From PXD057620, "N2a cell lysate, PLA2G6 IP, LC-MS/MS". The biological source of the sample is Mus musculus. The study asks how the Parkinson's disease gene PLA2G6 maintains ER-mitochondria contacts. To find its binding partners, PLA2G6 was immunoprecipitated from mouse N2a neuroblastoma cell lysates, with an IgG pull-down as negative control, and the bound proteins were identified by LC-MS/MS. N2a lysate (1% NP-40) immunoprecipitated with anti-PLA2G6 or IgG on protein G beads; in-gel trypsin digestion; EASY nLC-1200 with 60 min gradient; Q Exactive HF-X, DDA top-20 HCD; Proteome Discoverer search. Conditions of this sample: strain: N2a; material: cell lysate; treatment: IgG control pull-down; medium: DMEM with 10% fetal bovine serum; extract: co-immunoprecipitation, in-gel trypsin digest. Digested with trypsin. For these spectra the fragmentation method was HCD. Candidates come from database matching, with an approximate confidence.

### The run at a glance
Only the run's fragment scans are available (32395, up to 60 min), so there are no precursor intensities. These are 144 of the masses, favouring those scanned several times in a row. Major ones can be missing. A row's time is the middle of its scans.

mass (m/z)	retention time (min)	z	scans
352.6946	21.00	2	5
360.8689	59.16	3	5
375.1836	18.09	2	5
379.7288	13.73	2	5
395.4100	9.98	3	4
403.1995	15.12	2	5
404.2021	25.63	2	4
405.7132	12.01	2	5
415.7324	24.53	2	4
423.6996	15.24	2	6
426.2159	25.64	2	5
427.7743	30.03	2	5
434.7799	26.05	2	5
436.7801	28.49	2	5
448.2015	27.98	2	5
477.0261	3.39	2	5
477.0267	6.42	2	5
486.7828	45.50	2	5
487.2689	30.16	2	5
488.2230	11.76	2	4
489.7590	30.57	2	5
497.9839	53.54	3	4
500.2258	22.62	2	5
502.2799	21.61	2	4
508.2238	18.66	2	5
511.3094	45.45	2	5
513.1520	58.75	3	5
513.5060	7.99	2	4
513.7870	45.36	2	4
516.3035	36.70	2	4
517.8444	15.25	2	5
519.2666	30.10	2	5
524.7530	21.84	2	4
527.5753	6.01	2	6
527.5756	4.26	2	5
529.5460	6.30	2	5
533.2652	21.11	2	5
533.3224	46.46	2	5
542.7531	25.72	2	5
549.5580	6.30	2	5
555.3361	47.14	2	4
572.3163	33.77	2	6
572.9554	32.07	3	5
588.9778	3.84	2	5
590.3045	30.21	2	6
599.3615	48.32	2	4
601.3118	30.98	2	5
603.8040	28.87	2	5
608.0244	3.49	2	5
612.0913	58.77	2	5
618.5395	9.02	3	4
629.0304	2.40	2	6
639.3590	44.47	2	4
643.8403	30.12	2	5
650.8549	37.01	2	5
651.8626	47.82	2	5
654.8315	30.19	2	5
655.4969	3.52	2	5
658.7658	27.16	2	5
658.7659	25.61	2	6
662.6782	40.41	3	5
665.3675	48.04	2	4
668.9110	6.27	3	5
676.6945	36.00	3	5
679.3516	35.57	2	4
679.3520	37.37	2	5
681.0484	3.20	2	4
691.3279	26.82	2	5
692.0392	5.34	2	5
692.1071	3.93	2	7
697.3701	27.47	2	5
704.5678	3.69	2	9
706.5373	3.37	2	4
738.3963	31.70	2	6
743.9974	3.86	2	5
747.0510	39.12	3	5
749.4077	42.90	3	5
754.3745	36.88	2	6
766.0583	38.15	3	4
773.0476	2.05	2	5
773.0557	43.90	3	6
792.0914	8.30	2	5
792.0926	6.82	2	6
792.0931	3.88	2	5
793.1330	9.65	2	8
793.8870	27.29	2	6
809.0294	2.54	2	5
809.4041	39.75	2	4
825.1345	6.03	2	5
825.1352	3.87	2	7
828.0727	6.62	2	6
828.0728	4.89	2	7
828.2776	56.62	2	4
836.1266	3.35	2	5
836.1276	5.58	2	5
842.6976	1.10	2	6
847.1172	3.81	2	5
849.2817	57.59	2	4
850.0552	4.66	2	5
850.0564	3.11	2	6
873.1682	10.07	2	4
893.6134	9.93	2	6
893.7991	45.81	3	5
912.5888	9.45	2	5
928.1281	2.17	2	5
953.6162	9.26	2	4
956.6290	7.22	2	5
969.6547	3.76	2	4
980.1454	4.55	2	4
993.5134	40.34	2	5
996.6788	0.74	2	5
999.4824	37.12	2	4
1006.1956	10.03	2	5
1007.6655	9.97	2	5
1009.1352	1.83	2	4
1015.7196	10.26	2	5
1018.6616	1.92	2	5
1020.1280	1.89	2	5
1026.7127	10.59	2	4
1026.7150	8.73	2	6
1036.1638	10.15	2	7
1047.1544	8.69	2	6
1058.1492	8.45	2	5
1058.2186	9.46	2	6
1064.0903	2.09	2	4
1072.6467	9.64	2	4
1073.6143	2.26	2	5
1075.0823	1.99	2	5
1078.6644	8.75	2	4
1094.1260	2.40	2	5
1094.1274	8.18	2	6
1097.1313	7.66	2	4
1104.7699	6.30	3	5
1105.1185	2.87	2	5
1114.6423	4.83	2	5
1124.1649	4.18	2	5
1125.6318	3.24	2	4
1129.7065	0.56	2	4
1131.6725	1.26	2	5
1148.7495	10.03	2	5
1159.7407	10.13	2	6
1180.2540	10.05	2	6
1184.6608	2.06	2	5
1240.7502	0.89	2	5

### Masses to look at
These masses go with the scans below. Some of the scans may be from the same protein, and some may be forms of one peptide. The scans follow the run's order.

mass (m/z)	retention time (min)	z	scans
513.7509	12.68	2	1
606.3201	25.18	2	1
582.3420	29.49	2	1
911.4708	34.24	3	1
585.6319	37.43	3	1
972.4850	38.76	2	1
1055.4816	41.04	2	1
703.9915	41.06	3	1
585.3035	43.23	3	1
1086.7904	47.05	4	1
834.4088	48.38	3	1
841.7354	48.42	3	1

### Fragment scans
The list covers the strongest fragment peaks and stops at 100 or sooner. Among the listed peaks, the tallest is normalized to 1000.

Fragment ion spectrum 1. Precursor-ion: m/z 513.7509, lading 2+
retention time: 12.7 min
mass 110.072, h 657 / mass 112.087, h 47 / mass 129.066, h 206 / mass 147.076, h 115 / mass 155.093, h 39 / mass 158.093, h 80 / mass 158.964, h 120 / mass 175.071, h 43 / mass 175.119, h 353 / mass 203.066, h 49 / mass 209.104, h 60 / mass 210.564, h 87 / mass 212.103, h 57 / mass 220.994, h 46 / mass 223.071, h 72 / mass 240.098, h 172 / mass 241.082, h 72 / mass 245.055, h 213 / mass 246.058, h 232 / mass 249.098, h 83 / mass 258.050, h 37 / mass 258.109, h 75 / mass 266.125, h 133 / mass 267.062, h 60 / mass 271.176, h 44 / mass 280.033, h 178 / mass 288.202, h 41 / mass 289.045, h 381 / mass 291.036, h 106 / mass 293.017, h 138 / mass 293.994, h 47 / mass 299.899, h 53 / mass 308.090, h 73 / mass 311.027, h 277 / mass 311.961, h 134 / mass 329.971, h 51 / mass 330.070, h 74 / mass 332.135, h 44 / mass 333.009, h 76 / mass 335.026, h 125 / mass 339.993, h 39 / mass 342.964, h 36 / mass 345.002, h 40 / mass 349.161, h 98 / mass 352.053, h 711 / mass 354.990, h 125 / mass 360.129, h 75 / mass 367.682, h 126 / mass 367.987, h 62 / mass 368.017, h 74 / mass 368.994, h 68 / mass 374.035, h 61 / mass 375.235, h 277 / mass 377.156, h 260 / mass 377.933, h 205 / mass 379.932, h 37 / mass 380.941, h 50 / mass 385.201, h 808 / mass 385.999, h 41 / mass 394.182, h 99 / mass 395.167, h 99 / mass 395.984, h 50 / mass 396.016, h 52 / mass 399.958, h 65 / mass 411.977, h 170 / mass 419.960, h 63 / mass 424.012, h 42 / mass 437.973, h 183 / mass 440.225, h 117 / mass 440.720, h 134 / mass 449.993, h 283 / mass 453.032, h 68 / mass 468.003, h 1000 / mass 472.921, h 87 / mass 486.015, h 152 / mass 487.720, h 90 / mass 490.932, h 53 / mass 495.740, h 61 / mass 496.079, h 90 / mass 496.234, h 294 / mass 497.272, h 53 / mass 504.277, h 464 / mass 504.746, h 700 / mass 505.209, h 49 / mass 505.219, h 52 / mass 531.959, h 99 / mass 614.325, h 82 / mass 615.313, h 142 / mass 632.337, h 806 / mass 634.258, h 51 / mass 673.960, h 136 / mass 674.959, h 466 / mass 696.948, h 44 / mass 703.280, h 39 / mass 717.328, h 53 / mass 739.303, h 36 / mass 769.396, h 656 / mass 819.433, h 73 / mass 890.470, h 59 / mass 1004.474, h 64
Proposed peptide: EQHQESLR
Conf.: 0.99
Explained peaks: {"110.072": "H immonium", "112.087": "R-NH3 immonium", "158.093": "y1-NH3+", "175.119": "y1+", "240.098": "b2-H2O+", "241.082": "b2-NH3+", "258.109": "b2+", "271.176": "y2-NH3+", "288.202": "y2+", "375.235": "y3+", "377.156": "b3-H2O+", "385.201": "y6++", "394.182": "internal QHQ", "395.167": "b3+", "440.225": "y7-H2O++", "440.720": "y7-NH3++", "504.277": "y4+", "504.746": "precursor-H2O++", "505.219": "b4-H2O+", "614.325": "y5-H2O+", "615.313": "y5-NH3+", "632.337": "y5+", "634.258": "b5-H2O+", "739.303": "b6+", "769.396": "y6+"}

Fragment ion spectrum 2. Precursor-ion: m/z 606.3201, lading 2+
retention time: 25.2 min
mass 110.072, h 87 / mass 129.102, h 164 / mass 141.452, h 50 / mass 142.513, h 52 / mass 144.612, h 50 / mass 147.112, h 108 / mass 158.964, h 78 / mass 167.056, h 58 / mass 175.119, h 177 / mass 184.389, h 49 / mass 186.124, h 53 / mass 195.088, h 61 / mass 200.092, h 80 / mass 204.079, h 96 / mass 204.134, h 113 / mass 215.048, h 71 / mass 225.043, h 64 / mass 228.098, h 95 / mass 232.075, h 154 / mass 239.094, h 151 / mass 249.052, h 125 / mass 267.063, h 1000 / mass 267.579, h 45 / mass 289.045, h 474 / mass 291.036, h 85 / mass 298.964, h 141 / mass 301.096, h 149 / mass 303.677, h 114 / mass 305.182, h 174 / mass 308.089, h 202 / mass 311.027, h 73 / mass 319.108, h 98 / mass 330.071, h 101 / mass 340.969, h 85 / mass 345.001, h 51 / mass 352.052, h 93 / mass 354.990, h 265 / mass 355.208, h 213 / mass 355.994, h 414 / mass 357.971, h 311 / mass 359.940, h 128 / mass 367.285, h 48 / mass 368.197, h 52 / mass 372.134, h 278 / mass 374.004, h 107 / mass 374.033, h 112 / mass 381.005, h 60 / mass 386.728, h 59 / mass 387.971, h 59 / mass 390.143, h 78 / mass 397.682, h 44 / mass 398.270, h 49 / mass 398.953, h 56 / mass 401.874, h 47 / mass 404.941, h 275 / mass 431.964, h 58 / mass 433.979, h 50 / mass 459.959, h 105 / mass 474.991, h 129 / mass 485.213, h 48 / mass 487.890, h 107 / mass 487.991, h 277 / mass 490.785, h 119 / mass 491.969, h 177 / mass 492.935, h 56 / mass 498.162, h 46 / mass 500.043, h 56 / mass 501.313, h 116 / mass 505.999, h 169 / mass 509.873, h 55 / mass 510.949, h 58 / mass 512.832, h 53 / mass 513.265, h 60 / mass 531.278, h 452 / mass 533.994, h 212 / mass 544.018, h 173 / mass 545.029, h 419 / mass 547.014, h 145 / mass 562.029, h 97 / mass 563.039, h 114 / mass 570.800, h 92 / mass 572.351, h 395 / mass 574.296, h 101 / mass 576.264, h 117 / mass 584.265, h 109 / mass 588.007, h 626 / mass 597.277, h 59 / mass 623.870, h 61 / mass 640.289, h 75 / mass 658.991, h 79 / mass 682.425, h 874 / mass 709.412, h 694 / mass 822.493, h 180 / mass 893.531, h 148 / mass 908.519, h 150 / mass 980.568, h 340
Proposed peptide: AC(cam)SAIHAVNLR
Conf.: 0.99
Explained peaks: {"110.072": "H immonium", "175.119": "y1+", "204.079": "a2+", "232.075": "b2+", "301.096": "b3-H2O+", "319.108": "b3+", "355.208": "y6++", "372.134": "b4-H2O+", "390.143": "b4+", "485.213": "b5-H2O+", "490.785": "y9++", "501.313": "y4+", "570.800": "y10++", "572.351": "y5+", "640.289": "b6+", "709.412": "y6+", "822.493": "y7+", "893.531": "y8+", "980.568": "y9+"}
Probable co-eluting peptide: RVVIVDPETGK (2+), giving y1+ 147.112, y2+ 204.134, y3+ 305.182, y5+ 531.278, b6+ 682.425, b8+ 908.519

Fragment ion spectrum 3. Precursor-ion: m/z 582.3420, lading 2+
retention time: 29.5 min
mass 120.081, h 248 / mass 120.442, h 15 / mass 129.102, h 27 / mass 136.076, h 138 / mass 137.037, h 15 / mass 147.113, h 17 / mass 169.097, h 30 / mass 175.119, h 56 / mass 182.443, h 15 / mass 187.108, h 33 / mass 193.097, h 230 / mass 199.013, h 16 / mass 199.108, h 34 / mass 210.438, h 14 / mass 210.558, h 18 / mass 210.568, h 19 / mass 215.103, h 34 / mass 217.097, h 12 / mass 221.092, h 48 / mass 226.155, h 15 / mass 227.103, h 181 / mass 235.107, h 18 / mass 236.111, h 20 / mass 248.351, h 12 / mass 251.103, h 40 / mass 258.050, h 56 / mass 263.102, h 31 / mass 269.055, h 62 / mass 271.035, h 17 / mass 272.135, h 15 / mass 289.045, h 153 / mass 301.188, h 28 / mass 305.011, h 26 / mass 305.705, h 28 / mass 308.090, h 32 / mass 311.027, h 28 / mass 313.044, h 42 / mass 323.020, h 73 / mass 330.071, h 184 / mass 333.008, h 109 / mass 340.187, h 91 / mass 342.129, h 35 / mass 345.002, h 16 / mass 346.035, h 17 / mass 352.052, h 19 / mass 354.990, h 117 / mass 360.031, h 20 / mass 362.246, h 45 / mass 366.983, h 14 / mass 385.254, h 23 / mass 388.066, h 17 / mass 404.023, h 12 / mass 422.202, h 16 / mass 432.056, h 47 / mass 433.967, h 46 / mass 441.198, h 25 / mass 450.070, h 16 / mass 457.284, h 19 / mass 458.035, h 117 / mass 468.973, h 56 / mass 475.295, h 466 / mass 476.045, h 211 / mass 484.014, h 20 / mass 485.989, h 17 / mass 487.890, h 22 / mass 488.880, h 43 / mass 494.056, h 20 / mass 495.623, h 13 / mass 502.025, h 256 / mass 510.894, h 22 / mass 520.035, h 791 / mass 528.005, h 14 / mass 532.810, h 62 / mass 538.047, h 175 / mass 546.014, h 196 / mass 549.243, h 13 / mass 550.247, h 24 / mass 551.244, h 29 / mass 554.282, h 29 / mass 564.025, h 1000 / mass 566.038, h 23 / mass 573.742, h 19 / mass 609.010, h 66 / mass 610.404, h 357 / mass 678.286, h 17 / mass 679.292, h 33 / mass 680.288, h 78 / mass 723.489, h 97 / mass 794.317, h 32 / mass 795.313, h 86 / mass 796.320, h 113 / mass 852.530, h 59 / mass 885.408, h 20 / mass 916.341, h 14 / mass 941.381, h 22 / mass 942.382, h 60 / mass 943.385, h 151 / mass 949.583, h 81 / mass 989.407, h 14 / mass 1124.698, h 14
Proposed peptide: VDPELPKPLR
Conf.: 0.99
Explained peaks: {"175.119": "y1+", "187.108": "a2+", "215.103": "b2+", "305.705": "y5++", "362.246": "y6++", "385.254": "y3+", "441.198": "b4+", "475.295": "y8++", "532.810": "y9++", "554.282": "b5+", "610.404": "y5+", "723.489": "y6+", "852.530": "y7+", "949.583": "y8+"}

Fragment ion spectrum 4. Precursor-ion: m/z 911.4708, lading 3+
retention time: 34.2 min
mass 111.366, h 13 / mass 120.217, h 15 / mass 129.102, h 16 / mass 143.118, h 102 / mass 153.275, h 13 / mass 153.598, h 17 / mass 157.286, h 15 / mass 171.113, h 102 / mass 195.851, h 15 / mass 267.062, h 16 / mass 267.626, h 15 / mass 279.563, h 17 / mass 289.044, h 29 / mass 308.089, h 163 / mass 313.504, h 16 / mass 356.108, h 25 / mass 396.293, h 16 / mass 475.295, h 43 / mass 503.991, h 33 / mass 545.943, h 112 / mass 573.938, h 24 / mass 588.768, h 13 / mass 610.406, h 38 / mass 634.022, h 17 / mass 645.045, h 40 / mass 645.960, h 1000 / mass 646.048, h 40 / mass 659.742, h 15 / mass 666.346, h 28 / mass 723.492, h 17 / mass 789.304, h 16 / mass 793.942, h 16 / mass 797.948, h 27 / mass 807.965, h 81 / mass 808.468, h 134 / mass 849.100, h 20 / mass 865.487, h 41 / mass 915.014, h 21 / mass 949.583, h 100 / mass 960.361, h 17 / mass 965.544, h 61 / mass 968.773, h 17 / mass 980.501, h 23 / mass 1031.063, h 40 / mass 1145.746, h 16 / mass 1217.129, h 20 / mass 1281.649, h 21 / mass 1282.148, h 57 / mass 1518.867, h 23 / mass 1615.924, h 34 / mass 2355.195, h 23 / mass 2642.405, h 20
Proposed peptide: unassigned

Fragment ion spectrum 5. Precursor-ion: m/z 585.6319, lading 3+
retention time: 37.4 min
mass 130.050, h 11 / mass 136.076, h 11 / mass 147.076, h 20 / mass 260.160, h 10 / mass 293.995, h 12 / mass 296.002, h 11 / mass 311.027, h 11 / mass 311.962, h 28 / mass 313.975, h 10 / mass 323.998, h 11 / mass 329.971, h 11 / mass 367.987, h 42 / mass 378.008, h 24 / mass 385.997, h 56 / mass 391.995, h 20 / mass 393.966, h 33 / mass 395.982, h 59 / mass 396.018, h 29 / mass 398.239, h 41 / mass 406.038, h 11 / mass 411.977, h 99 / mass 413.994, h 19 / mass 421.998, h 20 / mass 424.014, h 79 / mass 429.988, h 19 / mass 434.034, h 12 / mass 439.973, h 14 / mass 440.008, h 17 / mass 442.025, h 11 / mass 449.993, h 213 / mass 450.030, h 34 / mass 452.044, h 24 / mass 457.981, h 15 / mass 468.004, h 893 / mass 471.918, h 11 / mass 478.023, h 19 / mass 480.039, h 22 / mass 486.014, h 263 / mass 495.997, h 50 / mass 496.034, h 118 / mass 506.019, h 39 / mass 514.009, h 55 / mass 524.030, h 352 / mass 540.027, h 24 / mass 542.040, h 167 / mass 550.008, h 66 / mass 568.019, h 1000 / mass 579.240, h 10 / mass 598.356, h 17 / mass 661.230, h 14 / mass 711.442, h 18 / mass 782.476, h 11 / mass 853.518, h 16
Proposed peptide: TEEDEGLQAALTVPGPK
Conf.: 0.90
Explained peaks: {"398.239": "y4+", "598.356": "y6+", "661.230": "b6+", "711.442": "y7+", "782.476": "y8+", "853.518": "y9+"}

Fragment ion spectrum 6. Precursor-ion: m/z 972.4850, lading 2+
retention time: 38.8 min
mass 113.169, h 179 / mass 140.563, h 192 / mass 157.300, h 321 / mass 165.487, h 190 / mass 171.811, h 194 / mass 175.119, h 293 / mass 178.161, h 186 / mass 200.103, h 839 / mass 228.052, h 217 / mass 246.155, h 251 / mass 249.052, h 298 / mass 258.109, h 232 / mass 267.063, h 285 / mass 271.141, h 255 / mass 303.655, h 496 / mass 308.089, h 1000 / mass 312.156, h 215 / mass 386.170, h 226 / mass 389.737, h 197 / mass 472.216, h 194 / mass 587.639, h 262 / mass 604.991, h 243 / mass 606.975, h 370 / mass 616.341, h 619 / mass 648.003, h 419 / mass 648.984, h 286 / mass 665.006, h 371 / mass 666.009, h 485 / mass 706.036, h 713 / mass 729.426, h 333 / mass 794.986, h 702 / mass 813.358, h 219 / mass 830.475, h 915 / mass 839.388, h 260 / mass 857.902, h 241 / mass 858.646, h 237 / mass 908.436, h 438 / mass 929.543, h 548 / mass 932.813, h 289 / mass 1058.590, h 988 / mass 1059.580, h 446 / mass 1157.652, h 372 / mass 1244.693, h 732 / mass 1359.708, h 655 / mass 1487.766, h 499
Proposed peptide: AQAGEQDSVEVTLGLEAAR
Conf.: 0.99
Explained peaks: {"175.119": "y1+", "200.103": "b2+", "246.155": "y2+", "258.109": "internal EQ", "271.141": "b3+", "386.170": "internal QAGE", "616.341": "y6+", "729.426": "y7+", "830.475": "y8+", "929.543": "y9+", "1058.590": "y10+", "1157.652": "y11+", "1244.693": "y12+", "1359.708": "y13+", "1487.766": "y14+"}

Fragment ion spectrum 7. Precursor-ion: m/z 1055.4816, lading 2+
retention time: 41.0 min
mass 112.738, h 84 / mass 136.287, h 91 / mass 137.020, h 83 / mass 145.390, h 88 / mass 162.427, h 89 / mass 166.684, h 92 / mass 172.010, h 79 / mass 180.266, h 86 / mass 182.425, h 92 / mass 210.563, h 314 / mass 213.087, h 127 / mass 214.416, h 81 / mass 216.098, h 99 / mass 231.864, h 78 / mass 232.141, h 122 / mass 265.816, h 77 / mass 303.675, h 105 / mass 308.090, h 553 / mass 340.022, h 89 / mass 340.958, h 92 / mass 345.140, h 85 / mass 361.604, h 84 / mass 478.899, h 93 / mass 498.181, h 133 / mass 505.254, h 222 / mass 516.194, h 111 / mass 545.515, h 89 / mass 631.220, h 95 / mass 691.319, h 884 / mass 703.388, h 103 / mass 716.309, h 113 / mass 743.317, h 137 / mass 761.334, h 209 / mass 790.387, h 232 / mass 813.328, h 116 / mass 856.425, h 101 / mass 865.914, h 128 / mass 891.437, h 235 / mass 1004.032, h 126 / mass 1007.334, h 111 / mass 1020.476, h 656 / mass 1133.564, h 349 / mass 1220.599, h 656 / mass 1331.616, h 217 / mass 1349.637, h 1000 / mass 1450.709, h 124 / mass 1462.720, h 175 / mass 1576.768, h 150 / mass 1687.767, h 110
Proposed peptide: SSETENIESLETVGEC(cam)LGR
Conf.: 0.99
Explained peaks: {"232.141": "y2+", "345.140": "internal TEN", "505.254": "y4+", "516.194": "b5-H2O+", "631.220": "b6-NH3+", "691.319": "y6+", "743.317": "b7-H2O+", "761.334": "b7+", "790.387": "y7+", "891.437": "y8+", "1020.476": "y9+", "1133.564": "y10+", "1220.599": "y11+", "1331.616": "y12-H2O+", "1349.637": "y12+", "1462.720": "y13+", "1576.768": "y14+"}

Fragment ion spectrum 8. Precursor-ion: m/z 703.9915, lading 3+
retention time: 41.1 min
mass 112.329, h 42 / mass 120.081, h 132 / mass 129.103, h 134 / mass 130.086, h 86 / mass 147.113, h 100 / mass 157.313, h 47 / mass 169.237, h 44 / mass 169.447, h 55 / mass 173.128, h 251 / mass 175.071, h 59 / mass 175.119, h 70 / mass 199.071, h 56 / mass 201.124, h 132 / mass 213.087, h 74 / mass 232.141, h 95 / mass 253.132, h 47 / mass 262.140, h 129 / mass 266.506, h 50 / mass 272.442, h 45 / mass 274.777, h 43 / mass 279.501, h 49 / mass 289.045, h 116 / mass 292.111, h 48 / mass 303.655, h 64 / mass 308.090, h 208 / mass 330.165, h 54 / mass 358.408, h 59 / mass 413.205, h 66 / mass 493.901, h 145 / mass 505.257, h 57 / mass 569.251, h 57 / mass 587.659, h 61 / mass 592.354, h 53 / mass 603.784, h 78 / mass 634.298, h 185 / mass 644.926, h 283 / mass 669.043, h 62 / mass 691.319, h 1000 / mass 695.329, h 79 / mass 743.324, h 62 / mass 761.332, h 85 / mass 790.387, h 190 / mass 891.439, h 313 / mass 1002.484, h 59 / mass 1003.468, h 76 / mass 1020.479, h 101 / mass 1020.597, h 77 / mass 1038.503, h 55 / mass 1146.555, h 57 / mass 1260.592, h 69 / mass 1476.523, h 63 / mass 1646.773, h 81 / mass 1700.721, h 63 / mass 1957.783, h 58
The same neutral mass as scan 7, at another charge and at about the same time. Shared peaks include scan 7's b7+, y2+, y4+, y6+, y7+, y8+ and y9+.
Proposed peptide: SSETENIESLETVGEC(cam)LGR
Conf.: 0.99
Explained peaks: {"173.128": "internal SL-CO", "175.071": "b2+", "175.119": "y1+", "201.124": "internal SL", "232.141": "y2+", "253.132": "y4++", "330.165": "internal IES", "505.257": "y4+", "634.298": "y5+", "691.319": "y6+", "743.324": "b7-H2O+", "761.332": "b7+", "790.387": "y7+", "891.439": "y8+", "1020.479": "y9+"}

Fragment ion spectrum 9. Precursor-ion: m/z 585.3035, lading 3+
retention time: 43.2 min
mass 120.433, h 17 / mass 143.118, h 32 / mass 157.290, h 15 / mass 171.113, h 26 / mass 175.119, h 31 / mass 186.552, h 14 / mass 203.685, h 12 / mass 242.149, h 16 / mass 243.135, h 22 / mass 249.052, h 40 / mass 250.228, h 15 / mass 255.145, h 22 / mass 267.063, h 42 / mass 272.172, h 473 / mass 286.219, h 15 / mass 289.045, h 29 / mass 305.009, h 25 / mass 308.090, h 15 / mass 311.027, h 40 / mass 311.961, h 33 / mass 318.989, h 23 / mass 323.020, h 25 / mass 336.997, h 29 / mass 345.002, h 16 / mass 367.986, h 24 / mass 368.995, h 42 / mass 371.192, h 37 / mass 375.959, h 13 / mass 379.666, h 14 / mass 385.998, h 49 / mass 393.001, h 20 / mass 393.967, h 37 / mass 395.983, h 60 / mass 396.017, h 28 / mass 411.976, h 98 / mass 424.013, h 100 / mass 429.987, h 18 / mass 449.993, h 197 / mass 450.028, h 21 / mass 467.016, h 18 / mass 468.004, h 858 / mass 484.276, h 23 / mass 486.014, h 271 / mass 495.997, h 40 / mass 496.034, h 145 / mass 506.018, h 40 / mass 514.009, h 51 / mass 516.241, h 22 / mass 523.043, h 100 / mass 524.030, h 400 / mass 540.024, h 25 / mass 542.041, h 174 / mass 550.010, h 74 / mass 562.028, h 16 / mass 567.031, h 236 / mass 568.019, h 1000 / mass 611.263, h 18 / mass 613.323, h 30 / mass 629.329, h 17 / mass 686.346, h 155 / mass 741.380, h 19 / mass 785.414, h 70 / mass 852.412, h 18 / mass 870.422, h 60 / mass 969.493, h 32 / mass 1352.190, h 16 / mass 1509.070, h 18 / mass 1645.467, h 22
Proposed peptide: AGLELEQEVVGLEDPR
Conf.: 0.99
Explained peaks: {"175.119": "y1+", "242.149": "b3+", "255.145": "y2-NH3+", "272.172": "y2+", "371.192": "b4+", "484.276": "b5+", "516.241": "y4+", "613.323": "b6+", "629.329": "y5+", "686.346": "y6+", "741.380": "b7+", "785.414": "y7+", "852.412": "b8-H2O+", "870.422": "b8+", "969.493": "b9+"}

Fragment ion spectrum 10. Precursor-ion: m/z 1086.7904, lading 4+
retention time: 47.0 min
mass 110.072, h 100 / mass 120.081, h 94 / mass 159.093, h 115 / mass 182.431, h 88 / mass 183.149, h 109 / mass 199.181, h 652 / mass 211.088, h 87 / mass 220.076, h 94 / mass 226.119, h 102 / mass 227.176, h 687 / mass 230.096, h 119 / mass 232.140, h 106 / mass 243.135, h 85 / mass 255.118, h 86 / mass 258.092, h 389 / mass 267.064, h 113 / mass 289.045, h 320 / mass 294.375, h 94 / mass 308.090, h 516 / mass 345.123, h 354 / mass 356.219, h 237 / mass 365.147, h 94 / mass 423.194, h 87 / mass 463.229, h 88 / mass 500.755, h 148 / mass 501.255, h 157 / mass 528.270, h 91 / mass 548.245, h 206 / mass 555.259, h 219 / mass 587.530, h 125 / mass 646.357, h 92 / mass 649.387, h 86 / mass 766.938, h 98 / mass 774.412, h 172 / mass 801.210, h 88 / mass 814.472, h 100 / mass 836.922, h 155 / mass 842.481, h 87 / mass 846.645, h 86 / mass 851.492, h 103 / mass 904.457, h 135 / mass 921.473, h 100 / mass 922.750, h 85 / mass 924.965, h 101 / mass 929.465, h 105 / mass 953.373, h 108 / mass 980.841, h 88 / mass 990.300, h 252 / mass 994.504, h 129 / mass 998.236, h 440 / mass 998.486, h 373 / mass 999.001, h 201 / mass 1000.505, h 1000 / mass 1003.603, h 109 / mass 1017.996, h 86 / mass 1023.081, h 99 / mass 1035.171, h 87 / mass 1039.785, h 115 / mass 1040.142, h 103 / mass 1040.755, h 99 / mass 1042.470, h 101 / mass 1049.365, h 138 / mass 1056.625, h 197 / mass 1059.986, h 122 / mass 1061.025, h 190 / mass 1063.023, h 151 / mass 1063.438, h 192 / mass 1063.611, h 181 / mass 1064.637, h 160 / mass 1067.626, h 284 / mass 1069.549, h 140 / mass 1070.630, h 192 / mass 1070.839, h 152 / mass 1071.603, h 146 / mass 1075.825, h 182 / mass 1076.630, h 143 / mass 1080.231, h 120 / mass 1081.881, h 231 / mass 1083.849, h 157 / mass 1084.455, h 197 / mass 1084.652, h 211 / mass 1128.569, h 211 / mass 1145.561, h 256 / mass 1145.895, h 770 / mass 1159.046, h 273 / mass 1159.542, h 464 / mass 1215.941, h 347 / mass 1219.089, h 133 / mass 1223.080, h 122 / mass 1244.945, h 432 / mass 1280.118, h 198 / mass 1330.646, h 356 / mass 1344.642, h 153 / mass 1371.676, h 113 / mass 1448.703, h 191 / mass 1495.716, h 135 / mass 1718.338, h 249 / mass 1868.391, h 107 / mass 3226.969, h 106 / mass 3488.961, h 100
Proposed peptide: LLEPC(cam)SPIPILTDAHELQPQAEGIQEAGWQPEAGTEALGR plus a sodium ion in place of a proton (+21.982 Da), site not determined
Conf.: 0.40
Explained peaks: {"110.072": "H immonium", "159.093": "W immonium", "199.181": "a2+", "227.176": "b2+", "232.140": "y2+", "345.123": "internal PC(cam)S", "356.219": "b3+", "500.755": "y10++", "501.255": "y10++ M+1", "555.259": "internal PC(cam)SPI", "646.357": "y6+", "774.412": "y8+", "1000.505": "y10+", "1128.569": "y11+", "1145.561": "y32+++", "1145.895": "y32+++ M+1", "1159.046": "y22++", "1159.542": "y22++ M+1", "1223.080": "y23++", "1371.676": "y13+"}

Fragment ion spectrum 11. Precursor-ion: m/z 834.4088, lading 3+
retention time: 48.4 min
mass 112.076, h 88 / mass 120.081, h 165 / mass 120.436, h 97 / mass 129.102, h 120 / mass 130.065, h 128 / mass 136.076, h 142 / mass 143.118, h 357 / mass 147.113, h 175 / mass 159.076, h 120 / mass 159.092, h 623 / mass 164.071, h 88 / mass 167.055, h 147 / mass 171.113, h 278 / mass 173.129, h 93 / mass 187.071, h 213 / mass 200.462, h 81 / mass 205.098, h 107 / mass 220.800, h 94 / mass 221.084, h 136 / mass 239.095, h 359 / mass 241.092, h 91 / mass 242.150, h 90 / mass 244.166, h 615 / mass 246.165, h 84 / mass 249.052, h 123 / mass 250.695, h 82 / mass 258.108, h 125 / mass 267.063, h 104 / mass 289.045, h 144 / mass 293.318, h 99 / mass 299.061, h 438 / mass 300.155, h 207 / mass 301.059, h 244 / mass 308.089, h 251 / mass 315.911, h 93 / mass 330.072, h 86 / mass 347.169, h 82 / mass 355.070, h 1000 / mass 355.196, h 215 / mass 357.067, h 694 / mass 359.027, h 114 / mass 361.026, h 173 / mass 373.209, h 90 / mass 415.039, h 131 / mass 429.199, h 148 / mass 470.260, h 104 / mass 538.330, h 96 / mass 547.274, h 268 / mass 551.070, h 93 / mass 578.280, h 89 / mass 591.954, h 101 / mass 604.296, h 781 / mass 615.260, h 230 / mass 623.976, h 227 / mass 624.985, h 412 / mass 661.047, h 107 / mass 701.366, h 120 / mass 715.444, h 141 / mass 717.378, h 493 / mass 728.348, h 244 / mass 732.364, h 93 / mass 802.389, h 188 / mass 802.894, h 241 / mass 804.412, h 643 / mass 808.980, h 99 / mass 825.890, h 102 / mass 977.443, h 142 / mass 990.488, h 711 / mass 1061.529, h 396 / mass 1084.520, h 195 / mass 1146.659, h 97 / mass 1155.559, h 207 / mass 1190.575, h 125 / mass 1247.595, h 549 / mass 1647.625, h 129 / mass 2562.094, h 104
Proposed peptide: AVEEGELLQDAVGEAWSLGSSEPK
Conf.: 0.99
Explained peaks: {"129.102": "y1-H2O+", "143.118": "a2+", "147.113": "y1+", "159.076": "internal EG-CO", "159.092": "W immonium", "171.113": "b2+", "187.071": "internal EG", "242.150": "internal LQ", "244.166": "y2+", "258.108": "internal GEA", "300.155": "b3+", "355.196": "y3-H2O+", "373.209": "y3+", "429.199": "b4+", "470.260": "internal LLQD", "547.274": "y5+", "604.296": "y6+", "615.260": "b6+", "717.378": "y7+", "728.348": "b7+", "804.412": "y8+", "990.488": "y9+", "1061.529": "y10+", "1084.520": "b10+", "1155.559": "b11+", "1190.575": "y11+", "1247.595": "y12+"}

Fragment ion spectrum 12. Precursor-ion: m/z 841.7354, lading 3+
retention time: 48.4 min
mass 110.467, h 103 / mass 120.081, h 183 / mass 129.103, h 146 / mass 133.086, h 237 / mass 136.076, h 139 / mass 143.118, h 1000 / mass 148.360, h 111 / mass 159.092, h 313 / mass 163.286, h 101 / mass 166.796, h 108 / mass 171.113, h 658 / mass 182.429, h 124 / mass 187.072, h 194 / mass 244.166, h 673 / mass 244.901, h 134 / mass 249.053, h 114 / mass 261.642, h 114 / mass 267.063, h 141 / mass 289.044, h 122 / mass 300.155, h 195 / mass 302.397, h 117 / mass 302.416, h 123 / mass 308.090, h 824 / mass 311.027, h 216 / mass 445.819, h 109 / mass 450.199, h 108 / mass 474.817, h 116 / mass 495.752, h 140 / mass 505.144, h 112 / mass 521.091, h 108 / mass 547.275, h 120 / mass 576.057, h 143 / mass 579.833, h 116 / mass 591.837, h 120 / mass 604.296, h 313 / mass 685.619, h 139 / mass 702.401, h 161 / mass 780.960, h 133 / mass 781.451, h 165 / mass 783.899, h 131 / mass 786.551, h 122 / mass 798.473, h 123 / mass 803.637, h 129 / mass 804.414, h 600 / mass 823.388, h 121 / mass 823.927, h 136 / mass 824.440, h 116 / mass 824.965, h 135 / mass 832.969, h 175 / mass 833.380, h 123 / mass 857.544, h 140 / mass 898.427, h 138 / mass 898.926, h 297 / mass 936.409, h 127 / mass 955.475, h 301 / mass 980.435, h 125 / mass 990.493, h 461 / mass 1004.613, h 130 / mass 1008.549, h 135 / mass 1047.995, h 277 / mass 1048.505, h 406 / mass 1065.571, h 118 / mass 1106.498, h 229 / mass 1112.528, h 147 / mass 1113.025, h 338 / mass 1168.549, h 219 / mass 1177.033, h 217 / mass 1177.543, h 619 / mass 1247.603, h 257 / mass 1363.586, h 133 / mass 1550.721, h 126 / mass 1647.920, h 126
Against scan 11, the neutral mass is about 21.98 Da heavier. The peaks in common include that scan's b2+, b3+, y2+, y5+, y6+, y8+, y9+ and y12+. Moved by the same mass: scan 11's b10+ to 1106.498, b11+ to 1177.543.
Proposed peptide: AVEEGELLQDAVGEAWSLGSSEPK plus a sodium ion in place of a proton (+21.982 Da), site not determined
Conf.: 0.90
Explained peaks: {"129.103": "y1-H2O+", "143.118": "a2+", "159.092": "W immonium", "171.113": "b2+", "187.072": "internal EG", "244.166": "y2+", "300.155": "b3+", "450.199": "internal LQD(na)A", "495.752": "y9++", "547.275": "y5+", "604.296": "y6+", "804.414": "y8+", "833.380": "y16-NH3++", "898.427": "y17++", "990.493": "y9+", "1047.995": "y20++", "1048.505": "y20++ M+1", "1106.498": "b10+", "1112.528": "y21++", "1113.025": "y21++ M+1", "1168.549": "y22-NH3++", "1177.033": "y22++", "1177.543": "b11+", "1247.603": "y12+"}

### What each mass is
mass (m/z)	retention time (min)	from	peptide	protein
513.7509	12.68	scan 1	EQHQESLR	Nes
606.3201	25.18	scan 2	AC(cam)SAIHAVNLR	Flii
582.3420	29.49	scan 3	VDPELPKPLR	Nes
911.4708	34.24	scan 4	unknown	-
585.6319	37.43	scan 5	TEEDEGLQAALTVPGPK	Nes
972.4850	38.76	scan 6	AQAGEQDSVEVTLGLEAAR	Nes
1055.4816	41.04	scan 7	SSETENIESLETVGEC(cam)LGR	Nes
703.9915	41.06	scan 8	SSETENIESLETVGEC(cam)LGR	Nes
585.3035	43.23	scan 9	AGLELEQEVVGLEDPR	Nes
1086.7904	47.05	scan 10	LLEPC(cam)SPIPILTDAHELQPQAEGIQEAGWQPEAGTEALGR, carrying a sodium ion in place of a proton (+21.982 Da) at an undetermined site (only a guess)	Nes, if the peptide is right
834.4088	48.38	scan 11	AVEEGELLQDAVGEAWSLGSSEPK	Nes
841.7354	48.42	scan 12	AVEEGELLQDAVGEAWSLGSSEPK with a sodium ion in place of a proton (+21.982 Da); the site is not settled	Nes

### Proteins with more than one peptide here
- Scans 1, 3, 5, 6, 7, 8, 9, 11 and 12: 7 peptides of Nestin (Nes, Q6P5H2). These scans cover residues 1067-1076, 1106-1124, 1208-1215, 1271-1294, 1335-1369 and 1459-1475 of its 1864 residues. Scan 10 may belong here too.